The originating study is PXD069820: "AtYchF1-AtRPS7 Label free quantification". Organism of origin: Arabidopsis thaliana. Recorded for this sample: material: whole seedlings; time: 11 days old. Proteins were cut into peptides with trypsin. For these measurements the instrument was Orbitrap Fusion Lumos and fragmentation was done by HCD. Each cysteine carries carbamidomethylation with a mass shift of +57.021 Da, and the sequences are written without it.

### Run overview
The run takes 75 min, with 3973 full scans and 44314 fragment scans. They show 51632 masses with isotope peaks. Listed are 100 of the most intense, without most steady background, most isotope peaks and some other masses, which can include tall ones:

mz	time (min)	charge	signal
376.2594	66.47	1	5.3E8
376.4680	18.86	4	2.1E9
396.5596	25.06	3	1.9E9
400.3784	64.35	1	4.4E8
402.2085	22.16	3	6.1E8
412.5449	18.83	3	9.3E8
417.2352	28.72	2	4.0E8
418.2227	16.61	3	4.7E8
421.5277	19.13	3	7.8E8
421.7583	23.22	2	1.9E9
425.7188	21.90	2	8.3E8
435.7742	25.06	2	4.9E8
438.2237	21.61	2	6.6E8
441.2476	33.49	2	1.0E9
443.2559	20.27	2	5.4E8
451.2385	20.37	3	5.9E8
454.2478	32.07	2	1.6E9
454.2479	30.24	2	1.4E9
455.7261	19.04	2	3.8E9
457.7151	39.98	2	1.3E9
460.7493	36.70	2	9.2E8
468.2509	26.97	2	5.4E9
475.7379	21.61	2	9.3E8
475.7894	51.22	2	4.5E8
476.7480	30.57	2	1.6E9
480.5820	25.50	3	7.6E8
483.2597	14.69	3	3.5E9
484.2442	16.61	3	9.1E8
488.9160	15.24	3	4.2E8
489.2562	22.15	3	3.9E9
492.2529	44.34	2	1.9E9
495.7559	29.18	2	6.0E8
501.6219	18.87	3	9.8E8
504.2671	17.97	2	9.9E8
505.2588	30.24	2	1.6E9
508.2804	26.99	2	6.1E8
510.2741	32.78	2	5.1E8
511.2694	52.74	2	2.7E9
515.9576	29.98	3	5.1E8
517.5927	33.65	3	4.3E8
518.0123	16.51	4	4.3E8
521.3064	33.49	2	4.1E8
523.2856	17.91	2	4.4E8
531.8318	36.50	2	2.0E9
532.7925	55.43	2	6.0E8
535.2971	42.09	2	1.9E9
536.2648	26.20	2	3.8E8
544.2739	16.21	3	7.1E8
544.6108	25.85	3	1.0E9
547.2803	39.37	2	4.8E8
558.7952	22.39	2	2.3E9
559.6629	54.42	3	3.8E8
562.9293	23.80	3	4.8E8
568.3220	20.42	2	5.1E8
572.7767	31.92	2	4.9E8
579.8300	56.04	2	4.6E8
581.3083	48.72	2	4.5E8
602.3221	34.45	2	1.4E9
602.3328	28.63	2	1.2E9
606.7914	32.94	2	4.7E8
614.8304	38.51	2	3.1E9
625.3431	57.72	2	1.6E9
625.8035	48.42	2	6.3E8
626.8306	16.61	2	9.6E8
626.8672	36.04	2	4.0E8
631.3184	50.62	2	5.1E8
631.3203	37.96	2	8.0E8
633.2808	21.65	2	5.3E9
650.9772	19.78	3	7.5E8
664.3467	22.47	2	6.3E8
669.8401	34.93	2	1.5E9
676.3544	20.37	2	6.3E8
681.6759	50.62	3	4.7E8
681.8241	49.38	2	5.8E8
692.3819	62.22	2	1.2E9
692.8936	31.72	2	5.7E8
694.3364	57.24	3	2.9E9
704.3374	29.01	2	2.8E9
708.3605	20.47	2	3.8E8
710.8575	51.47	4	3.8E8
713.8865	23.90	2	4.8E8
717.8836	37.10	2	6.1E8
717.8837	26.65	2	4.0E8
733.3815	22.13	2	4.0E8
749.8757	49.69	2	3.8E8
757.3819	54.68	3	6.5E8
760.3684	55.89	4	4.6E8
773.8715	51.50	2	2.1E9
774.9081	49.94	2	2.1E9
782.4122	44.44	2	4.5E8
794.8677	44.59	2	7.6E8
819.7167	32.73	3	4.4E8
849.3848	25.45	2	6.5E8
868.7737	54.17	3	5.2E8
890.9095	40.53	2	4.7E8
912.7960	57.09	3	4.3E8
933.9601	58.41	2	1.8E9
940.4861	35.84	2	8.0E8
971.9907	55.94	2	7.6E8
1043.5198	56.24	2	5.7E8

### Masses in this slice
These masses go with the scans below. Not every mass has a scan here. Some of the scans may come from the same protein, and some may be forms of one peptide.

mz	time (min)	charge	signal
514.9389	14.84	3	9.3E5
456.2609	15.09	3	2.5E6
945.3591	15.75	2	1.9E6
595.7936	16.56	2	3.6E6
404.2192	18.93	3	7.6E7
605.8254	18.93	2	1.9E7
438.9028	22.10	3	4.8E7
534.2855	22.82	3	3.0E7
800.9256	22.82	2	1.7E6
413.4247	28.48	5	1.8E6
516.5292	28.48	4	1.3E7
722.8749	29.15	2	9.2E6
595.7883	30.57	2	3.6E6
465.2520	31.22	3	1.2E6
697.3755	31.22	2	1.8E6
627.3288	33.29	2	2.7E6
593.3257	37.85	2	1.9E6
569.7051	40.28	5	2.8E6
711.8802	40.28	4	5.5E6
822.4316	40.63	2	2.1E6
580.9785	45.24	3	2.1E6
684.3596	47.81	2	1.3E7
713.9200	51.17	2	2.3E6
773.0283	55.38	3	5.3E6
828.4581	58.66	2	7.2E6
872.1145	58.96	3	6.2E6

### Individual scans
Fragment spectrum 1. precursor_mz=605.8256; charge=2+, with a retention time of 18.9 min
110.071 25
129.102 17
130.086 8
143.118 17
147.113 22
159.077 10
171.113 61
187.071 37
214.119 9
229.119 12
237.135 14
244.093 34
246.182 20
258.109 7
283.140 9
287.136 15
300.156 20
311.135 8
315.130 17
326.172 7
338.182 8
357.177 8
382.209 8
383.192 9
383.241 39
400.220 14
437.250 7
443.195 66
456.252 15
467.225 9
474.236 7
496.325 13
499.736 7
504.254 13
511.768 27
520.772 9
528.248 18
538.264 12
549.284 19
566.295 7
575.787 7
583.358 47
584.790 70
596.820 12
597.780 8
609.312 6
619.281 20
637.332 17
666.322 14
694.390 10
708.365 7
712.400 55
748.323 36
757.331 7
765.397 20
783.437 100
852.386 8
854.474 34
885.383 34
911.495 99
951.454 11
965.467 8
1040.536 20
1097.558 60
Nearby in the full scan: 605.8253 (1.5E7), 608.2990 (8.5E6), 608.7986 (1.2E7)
Putative peptide: LGEGAAESLHVK, confident
Identified fragments: 110.07 = H immonium, 129.10 = y1-H2O, 130.09 = y1-NH3, 143.12 = a2, 147.11 = y1, 159.08 = GE-CO internal, 171.11 = b2, 187.07 = GE internal, 237.14 = HV internal, 244.09 = GEG internal, 246.18 = y2, 258.11 = EGA internal, 300.16 = b3, 315.13 = GEGA internal, 338.18 = SLH internal, 357.18 = b4, 383.24 = y3, 437.25 = SLHV internal, 456.25 = y9++, 467.23 = ESLH internal, 474.24 = b10-H2O++, 496.33 = y4, 511.77 = y10-H2O++, 520.77 = y10++, 549.28 = y11++, 583.36 = y5, 596.82 = prec-H2O++, 694.39 = y6-H2O, 712.40 = y6, 783.44 = y7, 854.47 = y8, 911.50 = y9, 965.47 = b10, 1040.54 = y10, 1097.56 = y11

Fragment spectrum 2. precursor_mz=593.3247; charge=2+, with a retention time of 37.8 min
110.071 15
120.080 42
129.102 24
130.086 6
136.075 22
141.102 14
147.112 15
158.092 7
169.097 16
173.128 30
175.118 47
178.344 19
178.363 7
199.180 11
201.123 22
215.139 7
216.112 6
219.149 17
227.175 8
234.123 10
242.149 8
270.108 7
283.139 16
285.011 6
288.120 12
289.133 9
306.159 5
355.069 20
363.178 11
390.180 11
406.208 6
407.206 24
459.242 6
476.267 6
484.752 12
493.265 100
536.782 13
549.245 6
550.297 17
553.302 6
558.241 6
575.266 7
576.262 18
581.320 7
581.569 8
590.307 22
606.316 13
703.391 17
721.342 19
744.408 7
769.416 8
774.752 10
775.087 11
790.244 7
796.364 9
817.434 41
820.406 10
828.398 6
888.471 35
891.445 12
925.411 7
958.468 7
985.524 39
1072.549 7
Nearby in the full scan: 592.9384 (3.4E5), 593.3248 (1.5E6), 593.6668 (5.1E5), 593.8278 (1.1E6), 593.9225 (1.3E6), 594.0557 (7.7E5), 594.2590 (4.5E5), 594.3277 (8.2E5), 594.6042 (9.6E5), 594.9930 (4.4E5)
Putative peptide: ISPANLNLGMR, confident
Identified fragments: 141.10 = PA-CO internal, 158.09 = y1-NH3, 169.10 = PA internal, 173.13 = a2, 175.12 = y1, 201.12 = b2, 283.14 = PAN internal, 289.13 = y2-NH3, 306.16 = y2, 363.18 = y3, 459.24 = y4-NH3, 476.27 = y4, 484.75 = y9-NH3++, 493.27 = y9++, 536.78 = y10++, 590.31 = y5, 703.39 = y6, 817.43 = y7, 888.47 = y8, 985.52 = y9, 1072.55 = y10
Likely co-fragmented peptide: CNNDNGDVAVDFFHR, 3+, precursor 593.92. Ions: 606.32 = y4, 721.34 = y5, 790.24 = b7, 820.41 = y6, 891.45 = y7

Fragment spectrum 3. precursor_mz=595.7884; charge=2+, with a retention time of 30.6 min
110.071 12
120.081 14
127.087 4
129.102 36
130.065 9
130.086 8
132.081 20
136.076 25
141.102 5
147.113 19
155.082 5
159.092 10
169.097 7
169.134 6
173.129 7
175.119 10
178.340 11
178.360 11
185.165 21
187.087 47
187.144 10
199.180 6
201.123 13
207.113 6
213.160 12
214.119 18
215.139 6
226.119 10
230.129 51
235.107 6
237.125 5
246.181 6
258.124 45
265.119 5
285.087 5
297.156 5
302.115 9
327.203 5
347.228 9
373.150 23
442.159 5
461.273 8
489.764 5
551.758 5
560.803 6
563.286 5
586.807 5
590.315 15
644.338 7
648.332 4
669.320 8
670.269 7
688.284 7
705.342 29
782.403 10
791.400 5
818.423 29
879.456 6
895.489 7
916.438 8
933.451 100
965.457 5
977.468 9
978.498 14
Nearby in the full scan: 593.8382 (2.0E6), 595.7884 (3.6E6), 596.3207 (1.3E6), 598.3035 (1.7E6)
Putative peptide: AWDLDENTVK, confident
Identified fragments: 129.10 = y1-H2O, 130.09 = y1-NH3, 147.11 = y1, 159.09 = W immonium, 173.13 = TV-CO internal, 201.12 = TV internal, 230.13 = a2, 246.18 = y2, 258.12 = b2, 302.12 = WD internal, 347.23 = y3, 373.15 = b3, 461.27 = y4, 551.76 = y9-NH3++, 590.32 = y5, 705.34 = y6, 818.42 = y7, 933.45 = y8

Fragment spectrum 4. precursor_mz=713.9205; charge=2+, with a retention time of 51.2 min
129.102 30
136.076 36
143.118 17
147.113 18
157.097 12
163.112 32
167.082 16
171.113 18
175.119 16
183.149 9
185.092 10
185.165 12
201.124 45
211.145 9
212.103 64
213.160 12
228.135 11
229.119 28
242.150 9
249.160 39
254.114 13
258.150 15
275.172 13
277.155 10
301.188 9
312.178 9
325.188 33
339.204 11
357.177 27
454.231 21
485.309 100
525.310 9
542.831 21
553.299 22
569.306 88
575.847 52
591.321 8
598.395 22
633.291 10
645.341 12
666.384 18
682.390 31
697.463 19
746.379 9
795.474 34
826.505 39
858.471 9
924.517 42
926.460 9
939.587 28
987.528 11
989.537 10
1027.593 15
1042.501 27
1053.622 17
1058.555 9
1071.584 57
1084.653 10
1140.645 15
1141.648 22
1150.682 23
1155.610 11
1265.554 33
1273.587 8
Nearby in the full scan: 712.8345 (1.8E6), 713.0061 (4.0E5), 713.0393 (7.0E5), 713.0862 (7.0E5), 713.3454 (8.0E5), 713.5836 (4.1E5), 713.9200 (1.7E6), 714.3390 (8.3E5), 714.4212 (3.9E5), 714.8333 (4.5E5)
Putative peptide: IYPNIEVIPIQK, confident
Identified fragments: 129.10 = y1-H2O, 136.08 = Y immonium, 147.11 = y1, 249.16 = a2, 275.17 = y2, 277.16 = b2, 325.19 = PNI internal, 339.20 = PIQ internal, 357.18 = NIE internal, 454.23 = PNIE internal, 485.31 = y4, 553.30 = PNIEV internal, 575.85 = y10++, 598.40 = y5, 666.38 = PNIEVI internal, 697.46 = y6, 826.51 = y7, 924.52 = b8-H2O, 939.59 = y8, 1053.62 = y9, 1150.68 = y10

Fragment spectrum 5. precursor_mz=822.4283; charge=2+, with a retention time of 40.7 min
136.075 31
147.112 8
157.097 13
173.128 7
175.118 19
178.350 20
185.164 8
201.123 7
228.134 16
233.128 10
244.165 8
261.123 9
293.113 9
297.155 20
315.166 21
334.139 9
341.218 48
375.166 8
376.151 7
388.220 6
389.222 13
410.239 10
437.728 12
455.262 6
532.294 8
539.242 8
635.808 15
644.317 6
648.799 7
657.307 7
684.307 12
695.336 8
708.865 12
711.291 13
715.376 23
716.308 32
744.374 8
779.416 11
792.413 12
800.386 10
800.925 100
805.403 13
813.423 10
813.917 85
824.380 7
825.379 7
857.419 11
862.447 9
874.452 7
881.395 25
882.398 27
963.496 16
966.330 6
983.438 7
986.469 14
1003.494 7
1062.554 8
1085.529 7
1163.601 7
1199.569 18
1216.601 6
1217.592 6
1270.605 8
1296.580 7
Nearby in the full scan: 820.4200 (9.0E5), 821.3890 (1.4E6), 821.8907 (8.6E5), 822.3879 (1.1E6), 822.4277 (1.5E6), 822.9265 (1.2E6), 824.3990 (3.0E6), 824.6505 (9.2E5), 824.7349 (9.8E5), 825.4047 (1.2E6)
Putative peptide: (+43.01)-LASINVENVESNRR, probable
Identified fragments: 157.10 = b1, 175.12 = y1, 228.13 = b2, 297.16 = b3-H2O, 315.17 = b3, 410.24 = b4-H2O, 437.73 = y7++, 532.29 = y4, 644.32 = y5-NH3, 708.87 = y12++, 744.37 = y13++, 813.42 = prec-H2O++, 813.92 = prec-NH3++, 857.42 = y7-NH3, 874.45 = y7, 986.47 = y8-NH3, 1003.49 = y8, 1085.53 = y9-NH3, 1199.57 = b11, 1216.60 = y10

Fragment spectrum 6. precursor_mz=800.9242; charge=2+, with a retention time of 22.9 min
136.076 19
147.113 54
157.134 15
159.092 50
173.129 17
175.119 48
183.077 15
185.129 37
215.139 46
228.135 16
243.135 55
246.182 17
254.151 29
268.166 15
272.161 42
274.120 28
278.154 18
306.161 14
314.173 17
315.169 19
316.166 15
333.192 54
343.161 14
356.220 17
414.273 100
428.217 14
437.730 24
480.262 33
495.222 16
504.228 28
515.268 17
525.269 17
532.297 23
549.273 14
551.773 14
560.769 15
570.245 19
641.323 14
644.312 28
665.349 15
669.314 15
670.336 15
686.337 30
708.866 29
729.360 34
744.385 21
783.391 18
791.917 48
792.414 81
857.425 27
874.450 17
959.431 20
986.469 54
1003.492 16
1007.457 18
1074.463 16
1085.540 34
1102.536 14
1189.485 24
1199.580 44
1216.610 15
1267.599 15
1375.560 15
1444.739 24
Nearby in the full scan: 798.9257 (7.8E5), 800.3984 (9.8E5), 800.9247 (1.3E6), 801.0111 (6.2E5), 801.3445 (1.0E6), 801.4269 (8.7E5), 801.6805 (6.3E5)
Against scan 5, this peptide measures about 43.01 Da lighter. The peaks in common include scan 5's y1, y4, y7, y7++, y8, y10, y12++ and y13++. Shifted by that mass: that scan's b2 to 185.13, b3 to 272.16.
Putative peptide: LASINVENVESNRR, confident
Identified fragments: 157.13 = a2, 175.12 = y1, 185.13 = b2, 254.15 = b3-H2O, 272.16 = b3, 315.17 = SIN internal, 343.16 = NVE internal, 437.73 = y7++, 515.27 = y4-NH3, 532.30 = y4, 644.31 = y5-NH3, 665.35 = y11++, 708.87 = y12++, 744.39 = y13++, 791.92 = prec-H2O++, 792.41 = prec-NH3++, 857.43 = y7-NH3, 874.45 = y7, 986.47 = y8-NH3, 1003.49 = y8, 1085.54 = y9-NH3, 1199.58 = y10-NH3, 1216.61 = y10

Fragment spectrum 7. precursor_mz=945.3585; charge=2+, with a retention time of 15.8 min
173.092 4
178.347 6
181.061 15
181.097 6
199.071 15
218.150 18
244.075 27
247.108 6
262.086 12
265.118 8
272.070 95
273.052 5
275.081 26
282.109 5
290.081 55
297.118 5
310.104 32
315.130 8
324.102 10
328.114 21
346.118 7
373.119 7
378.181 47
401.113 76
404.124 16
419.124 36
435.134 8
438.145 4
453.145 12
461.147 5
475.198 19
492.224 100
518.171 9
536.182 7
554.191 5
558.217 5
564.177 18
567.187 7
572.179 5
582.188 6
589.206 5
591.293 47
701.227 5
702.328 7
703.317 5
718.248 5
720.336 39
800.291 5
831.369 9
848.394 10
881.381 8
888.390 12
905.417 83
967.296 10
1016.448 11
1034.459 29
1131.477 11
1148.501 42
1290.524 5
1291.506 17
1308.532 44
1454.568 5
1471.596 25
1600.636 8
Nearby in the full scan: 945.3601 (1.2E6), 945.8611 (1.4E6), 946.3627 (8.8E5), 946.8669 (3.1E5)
Putative peptide: ECEYCNEGQEVNCAK, confident
Identified fragments: 218.15 = y2, 262.09 = a2, 272.07 = b2-H2O, 275.08 = CN internal, 290.08 = b2, 297.12 = EGQ-H2O internal, 315.13 = EGQ internal, 324.10 = YC internal, 346.12 = NCA internal, 378.18 = y3, 401.11 = b3-H2O, 404.12 = CNE internal, 419.12 = b3, 435.13 = CEY-H2O internal, 438.15 = YCN internal, 453.15 = CEY internal, 461.15 = CNEG internal, 475.20 = y4-NH3, 492.22 = y4, 554.19 = a4, 564.18 = b4-H2O, 567.19 = EYCN internal, 582.19 = b4, 591.29 = y5, 702.33 = y6-H2O, 720.34 = y6, 831.37 = y7-NH3, 848.39 = y7, 888.39 = y8-NH3, 905.42 = y8, 967.30 = b7-H2O, 1016.45 = y9-H2O, 1034.46 = y9, 1131.48 = y10-NH3, 1148.50 = y10, 1290.52 = y11-H2O, 1291.51 = y11-NH3, 1308.53 = y11, 1454.57 = y12-NH3, 1471.60 = y12, 1600.64 = y13

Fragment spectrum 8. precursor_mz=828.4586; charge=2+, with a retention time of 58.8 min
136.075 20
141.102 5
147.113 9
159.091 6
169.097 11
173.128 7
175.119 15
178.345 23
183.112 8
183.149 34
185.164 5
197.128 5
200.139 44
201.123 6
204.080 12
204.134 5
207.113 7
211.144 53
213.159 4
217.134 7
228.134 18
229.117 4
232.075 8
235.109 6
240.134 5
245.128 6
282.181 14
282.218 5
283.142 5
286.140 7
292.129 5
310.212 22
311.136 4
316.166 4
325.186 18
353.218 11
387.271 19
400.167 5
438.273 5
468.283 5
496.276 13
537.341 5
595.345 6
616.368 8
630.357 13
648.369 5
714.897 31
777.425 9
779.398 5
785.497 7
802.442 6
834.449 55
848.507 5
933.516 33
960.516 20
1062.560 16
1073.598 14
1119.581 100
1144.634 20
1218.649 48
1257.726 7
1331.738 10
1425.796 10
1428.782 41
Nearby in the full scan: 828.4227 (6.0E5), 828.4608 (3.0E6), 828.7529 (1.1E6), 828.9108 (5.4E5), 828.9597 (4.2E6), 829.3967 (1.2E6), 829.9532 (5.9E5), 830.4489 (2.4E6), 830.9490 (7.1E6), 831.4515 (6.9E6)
Putative peptide: NLPLVGEVGFGADLVR, confident
Identified fragments: 175.12 = y1, 183.15 = LP-CO internal, 185.16 = LV-CO internal, 200.14 = a2, 201.12 = EV-CO internal, 211.14 = LP internal, 213.16 = LV internal, 228.13 = b2, 229.12 = EV internal, 286.14 = VGE internal, 310.21 = PLV internal, 325.19 = b3, 387.27 = y3, 438.27 = b4, 496.28 = PLVGE internal, 537.34 = b5, 595.35 = PLVGEV internal, 630.36 = y6, 714.90 = y14++, 777.43 = y7, 834.45 = y8, 933.52 = y9, 1062.56 = y10, 1119.58 = y11, 1218.65 = y12, 1331.74 = y13, 1428.78 = y14

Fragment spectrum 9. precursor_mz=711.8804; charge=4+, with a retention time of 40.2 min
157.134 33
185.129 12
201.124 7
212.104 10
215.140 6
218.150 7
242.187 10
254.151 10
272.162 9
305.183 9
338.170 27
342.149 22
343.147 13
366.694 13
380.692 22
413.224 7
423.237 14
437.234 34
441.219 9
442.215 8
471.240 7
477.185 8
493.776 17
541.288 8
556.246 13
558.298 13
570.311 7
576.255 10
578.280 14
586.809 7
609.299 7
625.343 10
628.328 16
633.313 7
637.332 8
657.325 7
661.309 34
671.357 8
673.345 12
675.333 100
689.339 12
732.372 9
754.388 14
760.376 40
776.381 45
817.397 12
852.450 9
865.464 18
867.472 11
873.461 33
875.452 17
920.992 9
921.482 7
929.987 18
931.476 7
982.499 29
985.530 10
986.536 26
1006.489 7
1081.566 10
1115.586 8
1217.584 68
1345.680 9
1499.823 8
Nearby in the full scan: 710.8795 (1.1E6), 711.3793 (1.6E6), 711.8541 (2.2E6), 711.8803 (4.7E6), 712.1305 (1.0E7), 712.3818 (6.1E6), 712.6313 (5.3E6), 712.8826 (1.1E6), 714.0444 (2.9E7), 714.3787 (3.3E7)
Putative peptide: ALSDHHVLLEGTLLKPNMVTPGSESAK, confident
Identified fragments: 157.13 = a2, 185.13 = b2, 201.12 = y2-NH3, 212.10 = PN internal, 215.14 = TL internal, 218.15 = y2, 242.19 = LK internal, 254.15 = b3-H2O, 272.16 = b3, 305.18 = y3, 338.17 = y7++, 343.15 = PNM internal, 380.69 = b7++, 437.23 = b8++, 442.22 = PNMV internal, 471.24 = KPNM internal, 477.19 = SDHH internal, 493.78 = b9++, 558.30 = b10++, 578.28 = y6, 586.81 = b11++, 609.30 = y12++, 628.33 = b12-H2O++, 633.31 = a6, 637.33 = b12++, 657.33 = y7-H2O, 661.31 = b6, 673.35 = y13++, 675.33 = y7, 760.38 = b7, 776.38 = y8, 865.46 = y17++, 873.46 = b8, 875.45 = y9, 929.99 = y18++, 985.53 = b18++, 986.54 = b9, 1006.49 = y10, 1115.59 = b10, 1217.58 = y12, 1345.68 = y13, 1499.82 = b14

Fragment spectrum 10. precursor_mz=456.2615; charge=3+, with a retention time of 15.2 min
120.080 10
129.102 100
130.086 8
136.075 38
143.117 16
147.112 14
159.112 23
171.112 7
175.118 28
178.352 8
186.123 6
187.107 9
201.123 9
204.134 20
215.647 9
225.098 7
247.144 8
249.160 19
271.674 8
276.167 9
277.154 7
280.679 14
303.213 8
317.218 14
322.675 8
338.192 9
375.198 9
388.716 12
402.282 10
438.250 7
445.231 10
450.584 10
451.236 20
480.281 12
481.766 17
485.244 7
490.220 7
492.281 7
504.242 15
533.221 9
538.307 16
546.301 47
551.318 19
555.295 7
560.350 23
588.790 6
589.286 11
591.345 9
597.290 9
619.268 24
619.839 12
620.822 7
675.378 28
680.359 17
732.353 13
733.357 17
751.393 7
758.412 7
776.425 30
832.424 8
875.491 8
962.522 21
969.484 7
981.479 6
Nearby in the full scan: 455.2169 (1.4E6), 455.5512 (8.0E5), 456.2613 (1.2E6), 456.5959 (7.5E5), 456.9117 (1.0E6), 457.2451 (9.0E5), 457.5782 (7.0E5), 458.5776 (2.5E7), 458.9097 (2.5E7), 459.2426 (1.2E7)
Putative peptide: KYLSVTDGTVKR, confident
Identified fragments: 136.08 = Y immonium, 175.12 = y1, 271.67 = y5-H2O++, 280.68 = y5++, 303.21 = y2, 338.19 = y6++, 388.72 = y7++, 402.28 = y3, 438.25 = y8++, 450.58 = prec-NH3+++, 481.77 = y9++, 492.28 = b4, 538.31 = y10++, 560.35 = y5, 591.35 = b5, 619.84 = y11++, 675.38 = y6, 758.41 = y7-H2O, 776.43 = y7, 875.49 = y8, 962.52 = y9

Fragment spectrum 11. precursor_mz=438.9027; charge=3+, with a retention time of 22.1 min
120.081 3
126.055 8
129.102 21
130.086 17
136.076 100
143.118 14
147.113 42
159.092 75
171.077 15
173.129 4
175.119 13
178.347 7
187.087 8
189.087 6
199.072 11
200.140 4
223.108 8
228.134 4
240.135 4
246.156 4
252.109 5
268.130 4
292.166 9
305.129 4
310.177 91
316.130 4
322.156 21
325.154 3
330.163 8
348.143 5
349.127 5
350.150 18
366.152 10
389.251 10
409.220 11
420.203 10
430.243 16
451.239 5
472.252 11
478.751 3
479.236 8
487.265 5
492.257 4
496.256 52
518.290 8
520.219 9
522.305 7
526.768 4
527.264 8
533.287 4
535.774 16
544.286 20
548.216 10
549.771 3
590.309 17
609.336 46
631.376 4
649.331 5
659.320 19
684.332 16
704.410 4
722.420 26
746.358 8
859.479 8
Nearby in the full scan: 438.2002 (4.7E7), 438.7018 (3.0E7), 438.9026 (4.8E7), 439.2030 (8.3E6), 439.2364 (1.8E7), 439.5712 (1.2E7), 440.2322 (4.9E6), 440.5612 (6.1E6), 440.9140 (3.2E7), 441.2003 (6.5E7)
Putative peptide: GGINNHISLYAR, confident
Identified fragments: 136.08 = Y immonium, 175.12 = y1, 200.14 = a3, 228.13 = b3, 246.16 = y2, 325.15 = b4-NH3, 366.15 = NNH internal, 409.22 = y3, 430.24 = y7++, 478.75 = y8-NH3++, 479.24 = INNH internal, 487.27 = y8++, 522.31 = y4, 535.77 = y9-NH3++, 544.29 = y9++, 609.34 = y5, 704.41 = y6-H2O, 722.42 = y6, 859.48 = y7

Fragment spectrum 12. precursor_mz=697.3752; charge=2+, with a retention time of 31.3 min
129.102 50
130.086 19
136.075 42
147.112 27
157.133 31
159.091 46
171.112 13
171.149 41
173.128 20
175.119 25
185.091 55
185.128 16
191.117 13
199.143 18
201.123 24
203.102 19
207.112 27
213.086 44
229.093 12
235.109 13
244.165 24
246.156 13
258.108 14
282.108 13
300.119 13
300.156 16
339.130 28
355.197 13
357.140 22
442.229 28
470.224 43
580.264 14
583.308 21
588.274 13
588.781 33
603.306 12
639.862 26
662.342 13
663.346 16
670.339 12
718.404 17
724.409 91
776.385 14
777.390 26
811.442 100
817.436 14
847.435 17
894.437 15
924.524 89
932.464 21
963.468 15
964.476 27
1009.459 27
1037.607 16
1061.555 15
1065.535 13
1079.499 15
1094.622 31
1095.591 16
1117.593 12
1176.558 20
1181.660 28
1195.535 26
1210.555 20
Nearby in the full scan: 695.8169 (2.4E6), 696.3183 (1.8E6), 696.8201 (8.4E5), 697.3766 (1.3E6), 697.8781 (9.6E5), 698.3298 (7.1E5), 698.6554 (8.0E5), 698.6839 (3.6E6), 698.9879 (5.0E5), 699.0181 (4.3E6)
Putative peptide: DPSGLLSPHTITR, confident
Identified fragments: 171.11 = GL internal, 173.13 = LS-CO internal, 175.12 = y1, 185.09 = a2, 201.12 = LS internal, 213.09 = b2, 282.11 = b3-H2O, 300.12 = b3, 339.13 = b4-H2O, 355.20 = PSGL internal, 357.14 = b4, 442.23 = a5, 470.22 = b5, 583.31 = b6, 639.86 = y12++, 670.34 = b7, 724.41 = y6, 811.44 = y7, 924.52 = y8, 1037.61 = y9, 1094.62 = y10, 1181.66 = y11

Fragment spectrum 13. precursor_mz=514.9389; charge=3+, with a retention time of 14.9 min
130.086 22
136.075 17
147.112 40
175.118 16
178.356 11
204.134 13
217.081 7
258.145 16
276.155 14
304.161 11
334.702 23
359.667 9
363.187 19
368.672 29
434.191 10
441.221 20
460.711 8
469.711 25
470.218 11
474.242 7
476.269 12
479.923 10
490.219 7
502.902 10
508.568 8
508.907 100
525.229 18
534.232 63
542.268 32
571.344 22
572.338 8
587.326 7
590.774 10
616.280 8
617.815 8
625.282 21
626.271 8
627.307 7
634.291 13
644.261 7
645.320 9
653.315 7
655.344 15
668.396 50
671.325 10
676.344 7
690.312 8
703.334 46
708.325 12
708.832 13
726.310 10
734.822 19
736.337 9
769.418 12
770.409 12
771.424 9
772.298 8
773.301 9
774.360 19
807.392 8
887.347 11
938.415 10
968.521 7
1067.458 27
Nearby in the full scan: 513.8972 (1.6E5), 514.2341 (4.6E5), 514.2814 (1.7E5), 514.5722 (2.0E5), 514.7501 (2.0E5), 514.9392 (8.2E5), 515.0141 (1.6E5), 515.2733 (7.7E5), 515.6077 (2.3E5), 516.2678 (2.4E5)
Putative peptide: KVESGGSETPPVVEK, probable
Identified fragments: 130.09 = y1-NH3, 147.11 = y1, 258.15 = y2-H2O, 276.16 = y2, 334.70 = y6++, 571.34 = y5, 627.31 = b7-H2O, 645.32 = b7, 668.40 = y6, 774.36 = b8

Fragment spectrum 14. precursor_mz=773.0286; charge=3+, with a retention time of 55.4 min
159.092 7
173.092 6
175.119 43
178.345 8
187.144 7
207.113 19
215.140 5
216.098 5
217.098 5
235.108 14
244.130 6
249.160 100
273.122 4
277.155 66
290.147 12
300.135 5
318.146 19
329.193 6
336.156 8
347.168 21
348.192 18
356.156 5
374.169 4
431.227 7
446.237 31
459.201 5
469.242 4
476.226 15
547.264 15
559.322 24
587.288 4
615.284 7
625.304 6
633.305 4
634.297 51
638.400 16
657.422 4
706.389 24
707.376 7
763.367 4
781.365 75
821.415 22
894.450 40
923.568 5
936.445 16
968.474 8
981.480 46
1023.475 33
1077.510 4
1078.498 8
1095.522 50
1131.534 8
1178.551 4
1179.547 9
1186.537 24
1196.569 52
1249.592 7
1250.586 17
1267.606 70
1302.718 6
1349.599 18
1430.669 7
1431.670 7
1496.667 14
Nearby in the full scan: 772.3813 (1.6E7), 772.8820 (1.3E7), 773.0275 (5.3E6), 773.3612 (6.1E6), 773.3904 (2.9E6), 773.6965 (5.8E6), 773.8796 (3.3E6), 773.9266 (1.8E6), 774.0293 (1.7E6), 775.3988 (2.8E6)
Putative peptide: FSTLEDKFYYSDDFLVGDR, confident
Identified fragments: 175.12 = y1, 207.11 = a2, 217.10 = b2-H2O, 235.11 = b2, 273.12 = y2-NH3, 290.15 = y2, 318.15 = b3-H2O, 336.16 = b3, 347.17 = y3, 431.23 = b4-H2O, 446.24 = y4, 476.23 = b8-NH3++, 559.32 = y5, 706.39 = y6, 936.45 = y8, 968.47 = b8, 1023.48 = y9, 1131.53 = b9, 1186.54 = y10, 1349.60 = y11, 1496.67 = b12
Likely co-fragmented peptide: LYATNSLFSAWDR, 2+, precursor 772.38. Ions: 277.16 = b2, 348.19 = b3, 547.26 = y4, 634.30 = y5, 781.37 = y6, 894.45 = y7, 981.48 = y8, 1095.52 = y9, 1196.57 = y10, 1267.61 = y11, 1430.67 = y12

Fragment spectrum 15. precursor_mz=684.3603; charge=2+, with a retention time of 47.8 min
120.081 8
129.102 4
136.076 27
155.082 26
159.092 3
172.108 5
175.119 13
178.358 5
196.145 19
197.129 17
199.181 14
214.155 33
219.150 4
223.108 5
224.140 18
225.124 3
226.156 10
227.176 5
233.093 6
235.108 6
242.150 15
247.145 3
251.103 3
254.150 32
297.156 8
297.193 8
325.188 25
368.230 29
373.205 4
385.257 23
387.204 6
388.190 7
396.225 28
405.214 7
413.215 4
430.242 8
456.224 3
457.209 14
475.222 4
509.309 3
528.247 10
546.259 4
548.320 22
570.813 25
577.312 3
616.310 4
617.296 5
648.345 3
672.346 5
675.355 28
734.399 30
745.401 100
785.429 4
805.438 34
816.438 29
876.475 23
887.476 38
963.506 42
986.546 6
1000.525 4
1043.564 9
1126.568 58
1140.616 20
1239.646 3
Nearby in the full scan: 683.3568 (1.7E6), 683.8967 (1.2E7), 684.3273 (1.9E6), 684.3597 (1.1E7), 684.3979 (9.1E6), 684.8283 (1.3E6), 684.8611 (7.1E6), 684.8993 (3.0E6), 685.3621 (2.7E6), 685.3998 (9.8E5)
Putative peptide: QLYSAAWYPIR, confident
Identified fragments: 136.08 = Y immonium, 159.09 = W immonium, 175.12 = y1, 214.16 = a2, 223.11 = YS-CO internal, 224.14 = b2-H2O, 225.12 = b2-NH3, 233.09 = YS-H2O internal, 242.15 = b2, 251.10 = YS internal, 368.23 = y3-NH3, 385.26 = y3, 387.20 = b3-H2O, 388.19 = b3-NH3, 405.21 = b3, 475.22 = b4-NH3, 546.26 = b5-NH3, 548.32 = y4, 616.31 = b6-H2O, 617.30 = b6-NH3, 675.36 = prec-H2O++, 734.40 = y5, 805.44 = y6, 876.48 = y7, 963.51 = y8, 1126.57 = y9, 1239.65 = y10
Likely co-fragmented peptide: LIPGVAAPAFPGTR, 2+, precursor 683.90. Ions: 227.18 = b2, 430.24 = y4, 577.31 = y5, 648.35 = y6, 745.40 = y7, 816.44 = y8, 887.48 = y9, 986.55 = y10, 1043.56 = y11, 1140.62 = y12

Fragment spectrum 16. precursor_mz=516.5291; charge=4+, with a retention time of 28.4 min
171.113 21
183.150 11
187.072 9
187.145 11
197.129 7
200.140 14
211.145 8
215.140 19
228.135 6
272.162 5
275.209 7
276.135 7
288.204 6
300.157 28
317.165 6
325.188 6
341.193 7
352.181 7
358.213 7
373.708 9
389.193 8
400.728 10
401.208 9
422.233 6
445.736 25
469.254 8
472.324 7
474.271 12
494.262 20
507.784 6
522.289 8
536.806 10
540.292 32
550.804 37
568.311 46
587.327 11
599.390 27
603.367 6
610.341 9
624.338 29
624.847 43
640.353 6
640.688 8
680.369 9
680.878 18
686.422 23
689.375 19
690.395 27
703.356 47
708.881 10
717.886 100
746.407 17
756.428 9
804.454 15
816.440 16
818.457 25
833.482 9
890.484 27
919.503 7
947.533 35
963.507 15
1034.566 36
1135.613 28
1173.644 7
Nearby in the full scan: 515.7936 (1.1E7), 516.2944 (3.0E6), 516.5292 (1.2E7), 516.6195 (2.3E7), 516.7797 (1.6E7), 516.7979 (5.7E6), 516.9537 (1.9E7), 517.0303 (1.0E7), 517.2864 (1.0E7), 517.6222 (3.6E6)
Putative peptide: GSGGGRPHALPIFLYAQGHK, confident
Identified fragments: 341.19 = y3, 352.18 = y6++, 358.21 = PIF internal, 389.19 = b9++, 445.74 = b10++, 469.25 = y4, 494.26 = b11++, 540.29 = y5, 550.80 = b12++, 587.33 = y10++, 624.34 = b13++, 640.35 = y18+++, 640.69 = y18+++ isotope, 680.88 = b14++, 703.36 = y6, 816.44 = y7, 963.51 = y8, 1173.64 = y10
Likely co-fragmented peptide: IGEITSGGFSPNLKK, 3+, precursor 516.62. Ions: 171.11 = b2, 275.21 = y2, 300.16 = b3, 599.39 = y5, 686.42 = y6, 947.53 = y9, 1034.57 = y10, 1135.61 = y11

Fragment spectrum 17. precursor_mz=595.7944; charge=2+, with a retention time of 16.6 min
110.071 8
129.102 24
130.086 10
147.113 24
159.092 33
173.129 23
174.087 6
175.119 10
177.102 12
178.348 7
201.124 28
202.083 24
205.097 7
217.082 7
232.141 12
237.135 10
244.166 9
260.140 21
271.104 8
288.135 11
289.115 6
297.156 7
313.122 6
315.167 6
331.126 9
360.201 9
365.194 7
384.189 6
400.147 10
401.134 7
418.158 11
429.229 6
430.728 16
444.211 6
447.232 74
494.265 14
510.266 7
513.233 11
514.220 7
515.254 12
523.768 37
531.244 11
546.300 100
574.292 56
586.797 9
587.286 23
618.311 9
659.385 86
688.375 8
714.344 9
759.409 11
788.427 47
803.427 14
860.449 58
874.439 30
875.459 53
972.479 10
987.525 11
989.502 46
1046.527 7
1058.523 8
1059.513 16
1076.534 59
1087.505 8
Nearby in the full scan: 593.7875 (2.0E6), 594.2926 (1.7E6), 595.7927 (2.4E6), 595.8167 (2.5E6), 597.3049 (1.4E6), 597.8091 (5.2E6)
Putative peptide: (+43.01)-TWGGKEENVK, probable
Identified fragments: 129.10 = y1-H2O, 130.09 = y1-NH3, 147.11 = y1, 159.09 = W immonium, 297.16 = GKE-H2O internal, 315.17 = GKE internal, 365.19 = y6-NH3++, 429.23 = WGGK internal, 430.73 = y8++, 444.21 = GKEE internal, 515.25 = y9-NH3++, 523.77 = y9++, 587.29 = prec-NH3++, 618.31 = y5, 803.43 = y7, 860.45 = y8, 1046.53 = y9

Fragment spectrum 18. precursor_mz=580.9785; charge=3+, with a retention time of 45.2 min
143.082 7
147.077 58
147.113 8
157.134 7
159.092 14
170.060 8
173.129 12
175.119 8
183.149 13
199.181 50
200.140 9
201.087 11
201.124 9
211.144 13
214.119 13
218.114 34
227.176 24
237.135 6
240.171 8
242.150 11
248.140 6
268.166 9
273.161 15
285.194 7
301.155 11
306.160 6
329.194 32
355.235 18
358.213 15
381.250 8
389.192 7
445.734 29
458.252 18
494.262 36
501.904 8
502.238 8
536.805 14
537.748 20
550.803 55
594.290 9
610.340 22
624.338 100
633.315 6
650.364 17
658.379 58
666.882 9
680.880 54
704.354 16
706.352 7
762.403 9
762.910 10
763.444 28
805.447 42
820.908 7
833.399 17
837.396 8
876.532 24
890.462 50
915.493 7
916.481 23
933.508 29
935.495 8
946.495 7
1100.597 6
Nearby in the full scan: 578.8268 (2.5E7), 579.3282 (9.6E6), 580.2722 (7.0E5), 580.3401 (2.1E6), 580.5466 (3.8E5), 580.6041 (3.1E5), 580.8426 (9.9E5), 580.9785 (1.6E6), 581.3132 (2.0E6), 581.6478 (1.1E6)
Relative to scan 16, this peptide measures about 322.17 Da lighter. Recurring here: scan 16's b9++, b10++, b12++, b13++ and b14++. Shifted by that mass: scan 16's y4 to 147.08 (y1 here), y5 to 218.11 (y2 here), y7 to 494.26 (y4 here).
Putative peptide: GSGGGRPHALPIFLYAQ, probable
Identified fragments: 147.08 = y1, 201.09 = y2-NH3, 218.11 = y2, 358.21 = PIF internal, 389.19 = b9++, 445.73 = b10++, 494.26 = y4, 550.80 = b12++, 624.34 = b13++, 680.88 = b14++, 890.46 = b10, 1100.60 = b12

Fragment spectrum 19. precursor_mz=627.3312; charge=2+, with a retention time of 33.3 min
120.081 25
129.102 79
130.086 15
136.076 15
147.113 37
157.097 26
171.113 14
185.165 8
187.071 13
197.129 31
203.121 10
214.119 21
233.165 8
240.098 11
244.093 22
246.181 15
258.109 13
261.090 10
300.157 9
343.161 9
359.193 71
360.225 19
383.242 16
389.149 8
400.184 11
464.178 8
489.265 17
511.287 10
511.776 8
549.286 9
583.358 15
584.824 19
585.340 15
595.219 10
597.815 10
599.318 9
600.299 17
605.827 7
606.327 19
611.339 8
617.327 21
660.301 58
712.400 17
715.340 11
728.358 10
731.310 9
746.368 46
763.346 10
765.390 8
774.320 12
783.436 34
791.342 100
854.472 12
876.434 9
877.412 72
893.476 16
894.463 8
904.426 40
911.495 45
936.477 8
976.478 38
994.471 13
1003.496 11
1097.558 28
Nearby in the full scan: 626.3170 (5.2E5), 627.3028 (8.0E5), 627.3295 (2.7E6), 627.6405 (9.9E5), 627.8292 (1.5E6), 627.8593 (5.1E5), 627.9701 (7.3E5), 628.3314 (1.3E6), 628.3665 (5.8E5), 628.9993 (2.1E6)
Relative to scan 1, this peptide measures about 43.01 Da heavier. The peaks in common include that scan's y3, y5, y6, y7, y8, y9, y11 and y11++. Moved by the same mass: that scan's b2 to 214.12, b3 to 343.16, b4 to 400.18.
Putative peptide: (+43.01)-LGEGAAESLHVK, probable
Identified fragments: 129.10 = a1, 130.09 = y1-NH3, 147.11 = y1, 157.10 = b1, 214.12 = b2, 240.10 = EGA-H2O internal, 244.09 = GEG internal, 246.18 = y2, 258.11 = EGA internal, 343.16 = b3, 383.24 = y3, 400.18 = b4, 549.29 = y11++, 583.36 = y5, 712.40 = y6, 783.44 = y7, 854.47 = y8, 894.46 = y9-NH3, 911.50 = y9, 1097.56 = y11

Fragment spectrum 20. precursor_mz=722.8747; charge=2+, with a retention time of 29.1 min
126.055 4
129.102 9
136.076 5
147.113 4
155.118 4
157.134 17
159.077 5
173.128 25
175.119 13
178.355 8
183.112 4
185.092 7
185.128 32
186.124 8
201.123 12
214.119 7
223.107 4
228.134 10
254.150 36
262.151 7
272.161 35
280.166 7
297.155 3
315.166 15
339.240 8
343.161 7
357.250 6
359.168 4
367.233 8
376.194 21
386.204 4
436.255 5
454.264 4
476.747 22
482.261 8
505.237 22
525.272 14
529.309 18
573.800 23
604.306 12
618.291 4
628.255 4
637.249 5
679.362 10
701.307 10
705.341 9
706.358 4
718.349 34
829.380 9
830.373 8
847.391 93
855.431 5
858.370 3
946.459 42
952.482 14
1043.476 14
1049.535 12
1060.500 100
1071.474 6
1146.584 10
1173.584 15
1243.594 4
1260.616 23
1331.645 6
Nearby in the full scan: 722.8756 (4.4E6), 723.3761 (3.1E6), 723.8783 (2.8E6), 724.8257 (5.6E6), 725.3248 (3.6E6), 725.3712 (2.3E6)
Compared with scan 6, the neutral mass is about 156.10 Da lighter. Recurring here: scan 6's b2, b3 and y1. Shifted by that mass: scan 6's y4 to 376.19 (y3 here), y7 to 718.35 (y6 here), y8 to 847.39 (y7 here), y10 to 1060.50 (y9 here).
Putative peptide: LASINVENVESNR, confident
Identified fragments: 157.13 = a2, 159.08 = AS internal, 173.13 = SI-CO internal, 175.12 = y1, 183.11 = SI-H2O internal, 185.13 = b2, 186.12 = NV-CO internal, 201.12 = SI internal, 214.12 = NV internal, 228.13 = IN internal, 254.15 = b3-H2O, 272.16 = b3, 297.16 = SIN-H2O internal, 315.17 = SIN internal, 343.16 = NVE internal, 359.17 = y3-NH3, 367.23 = b4-H2O, 376.19 = y3, 386.20 = ASIN internal, 482.26 = b5-NH3, 505.24 = y4, 604.31 = y5, 718.35 = y6, 829.38 = y7-H2O, 847.39 = y7, 946.46 = y8, 1043.48 = y9-NH3, 1060.50 = y9, 1173.58 = y10, 1243.59 = y11-NH3, 1260.62 = y11, 1331.65 = y12

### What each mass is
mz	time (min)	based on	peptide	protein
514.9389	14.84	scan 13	KVESGGSETPPVVEK	EIF4B1
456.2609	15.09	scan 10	KYLSVTDGTVKR	F9D12.8
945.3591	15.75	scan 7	ECEYCNEGQEVNCAK	CAD1
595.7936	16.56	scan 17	(+43.01)-TWGGKEENVK	FBA6 (or a close relative)
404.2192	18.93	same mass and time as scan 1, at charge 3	LGEGAAESLHVK	FBA6
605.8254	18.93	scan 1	LGEGAAESLHVK	FBA6
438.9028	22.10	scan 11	GGINNHISLYAR	F9D12.8
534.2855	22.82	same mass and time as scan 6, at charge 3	LASINVENVESNRR	FBA6
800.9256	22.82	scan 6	LASINVENVESNRR	FBA6
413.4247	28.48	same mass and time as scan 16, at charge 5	GSGGGRPHALPIFLYAQGHK	F9D12.8
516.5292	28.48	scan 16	GSGGGRPHALPIFLYAQGHK	F9D12.8
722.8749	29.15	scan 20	LASINVENVESNR	FBA6
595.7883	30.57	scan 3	AWDLDENTVK	hypothetical protein (A0A7G2DV64)
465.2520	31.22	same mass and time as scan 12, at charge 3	DPSGLLSPHTITR	CAD1
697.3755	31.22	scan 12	DPSGLLSPHTITR	CAD1
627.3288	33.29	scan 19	(+43.01)-LGEGAAESLHVK	FBA6
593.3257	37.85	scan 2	ISPANLNLGMR	CAD1
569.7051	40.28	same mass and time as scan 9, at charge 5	ALSDHHVLLEGTLLKPNMVTPGSESAK	FBA6
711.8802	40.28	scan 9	ALSDHHVLLEGTLLKPNMVTPGSESAK	FBA6
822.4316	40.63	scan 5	(+43.01)-LASINVENVESNRR	FBA6
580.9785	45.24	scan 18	GSGGGRPHALPIFLYAQ	F9D12.8
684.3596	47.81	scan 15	QLYSAAWYPIR	F9D12.8
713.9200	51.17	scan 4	IYPNIEVIPIQK	CAD1
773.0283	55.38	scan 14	FSTLEDKFYYSDDFLVGDR	F9D12.8
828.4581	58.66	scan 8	NLPLVGEVGFGADLVR	hypothetical protein (A0A7G2DV64)
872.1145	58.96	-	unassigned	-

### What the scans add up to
- Scans 1, 5, 6, 9, 17, 19 and 20: 5 peptides of Fructose-bisphosphate aldolase 6, cytosolic (FBA6, Q9SJQ9). These scans cover residues 40-53, 211-237, 307-316 and 343-354 of its 358 residues. 1 of the peptides could also come from a close relative.
- Scans 2, 4, 7 and 12: 4 peptides of Probable cinnamyl alcohol dehydrogenase 1 (CAD1, Q9CAI3). These scans cover residues 18-30, 103-117, 283-293 and 318-329 of its 355 residues.
- Scans 3 and 8: 2 peptides of hypothetical protein (AT9943_LOCUS613, A0A7G2DV64). These scans cover residues 148-157 and 214-229 of its 703 residues.
- Scans 10, 11, 14, 15, 16 and 18: 6 peptides of F9D12.8 protein (F9D12.8, O81493). These scans cover residues 104-115, 143-154, 222-240, 250-269 and 295-305 of its 351 residues.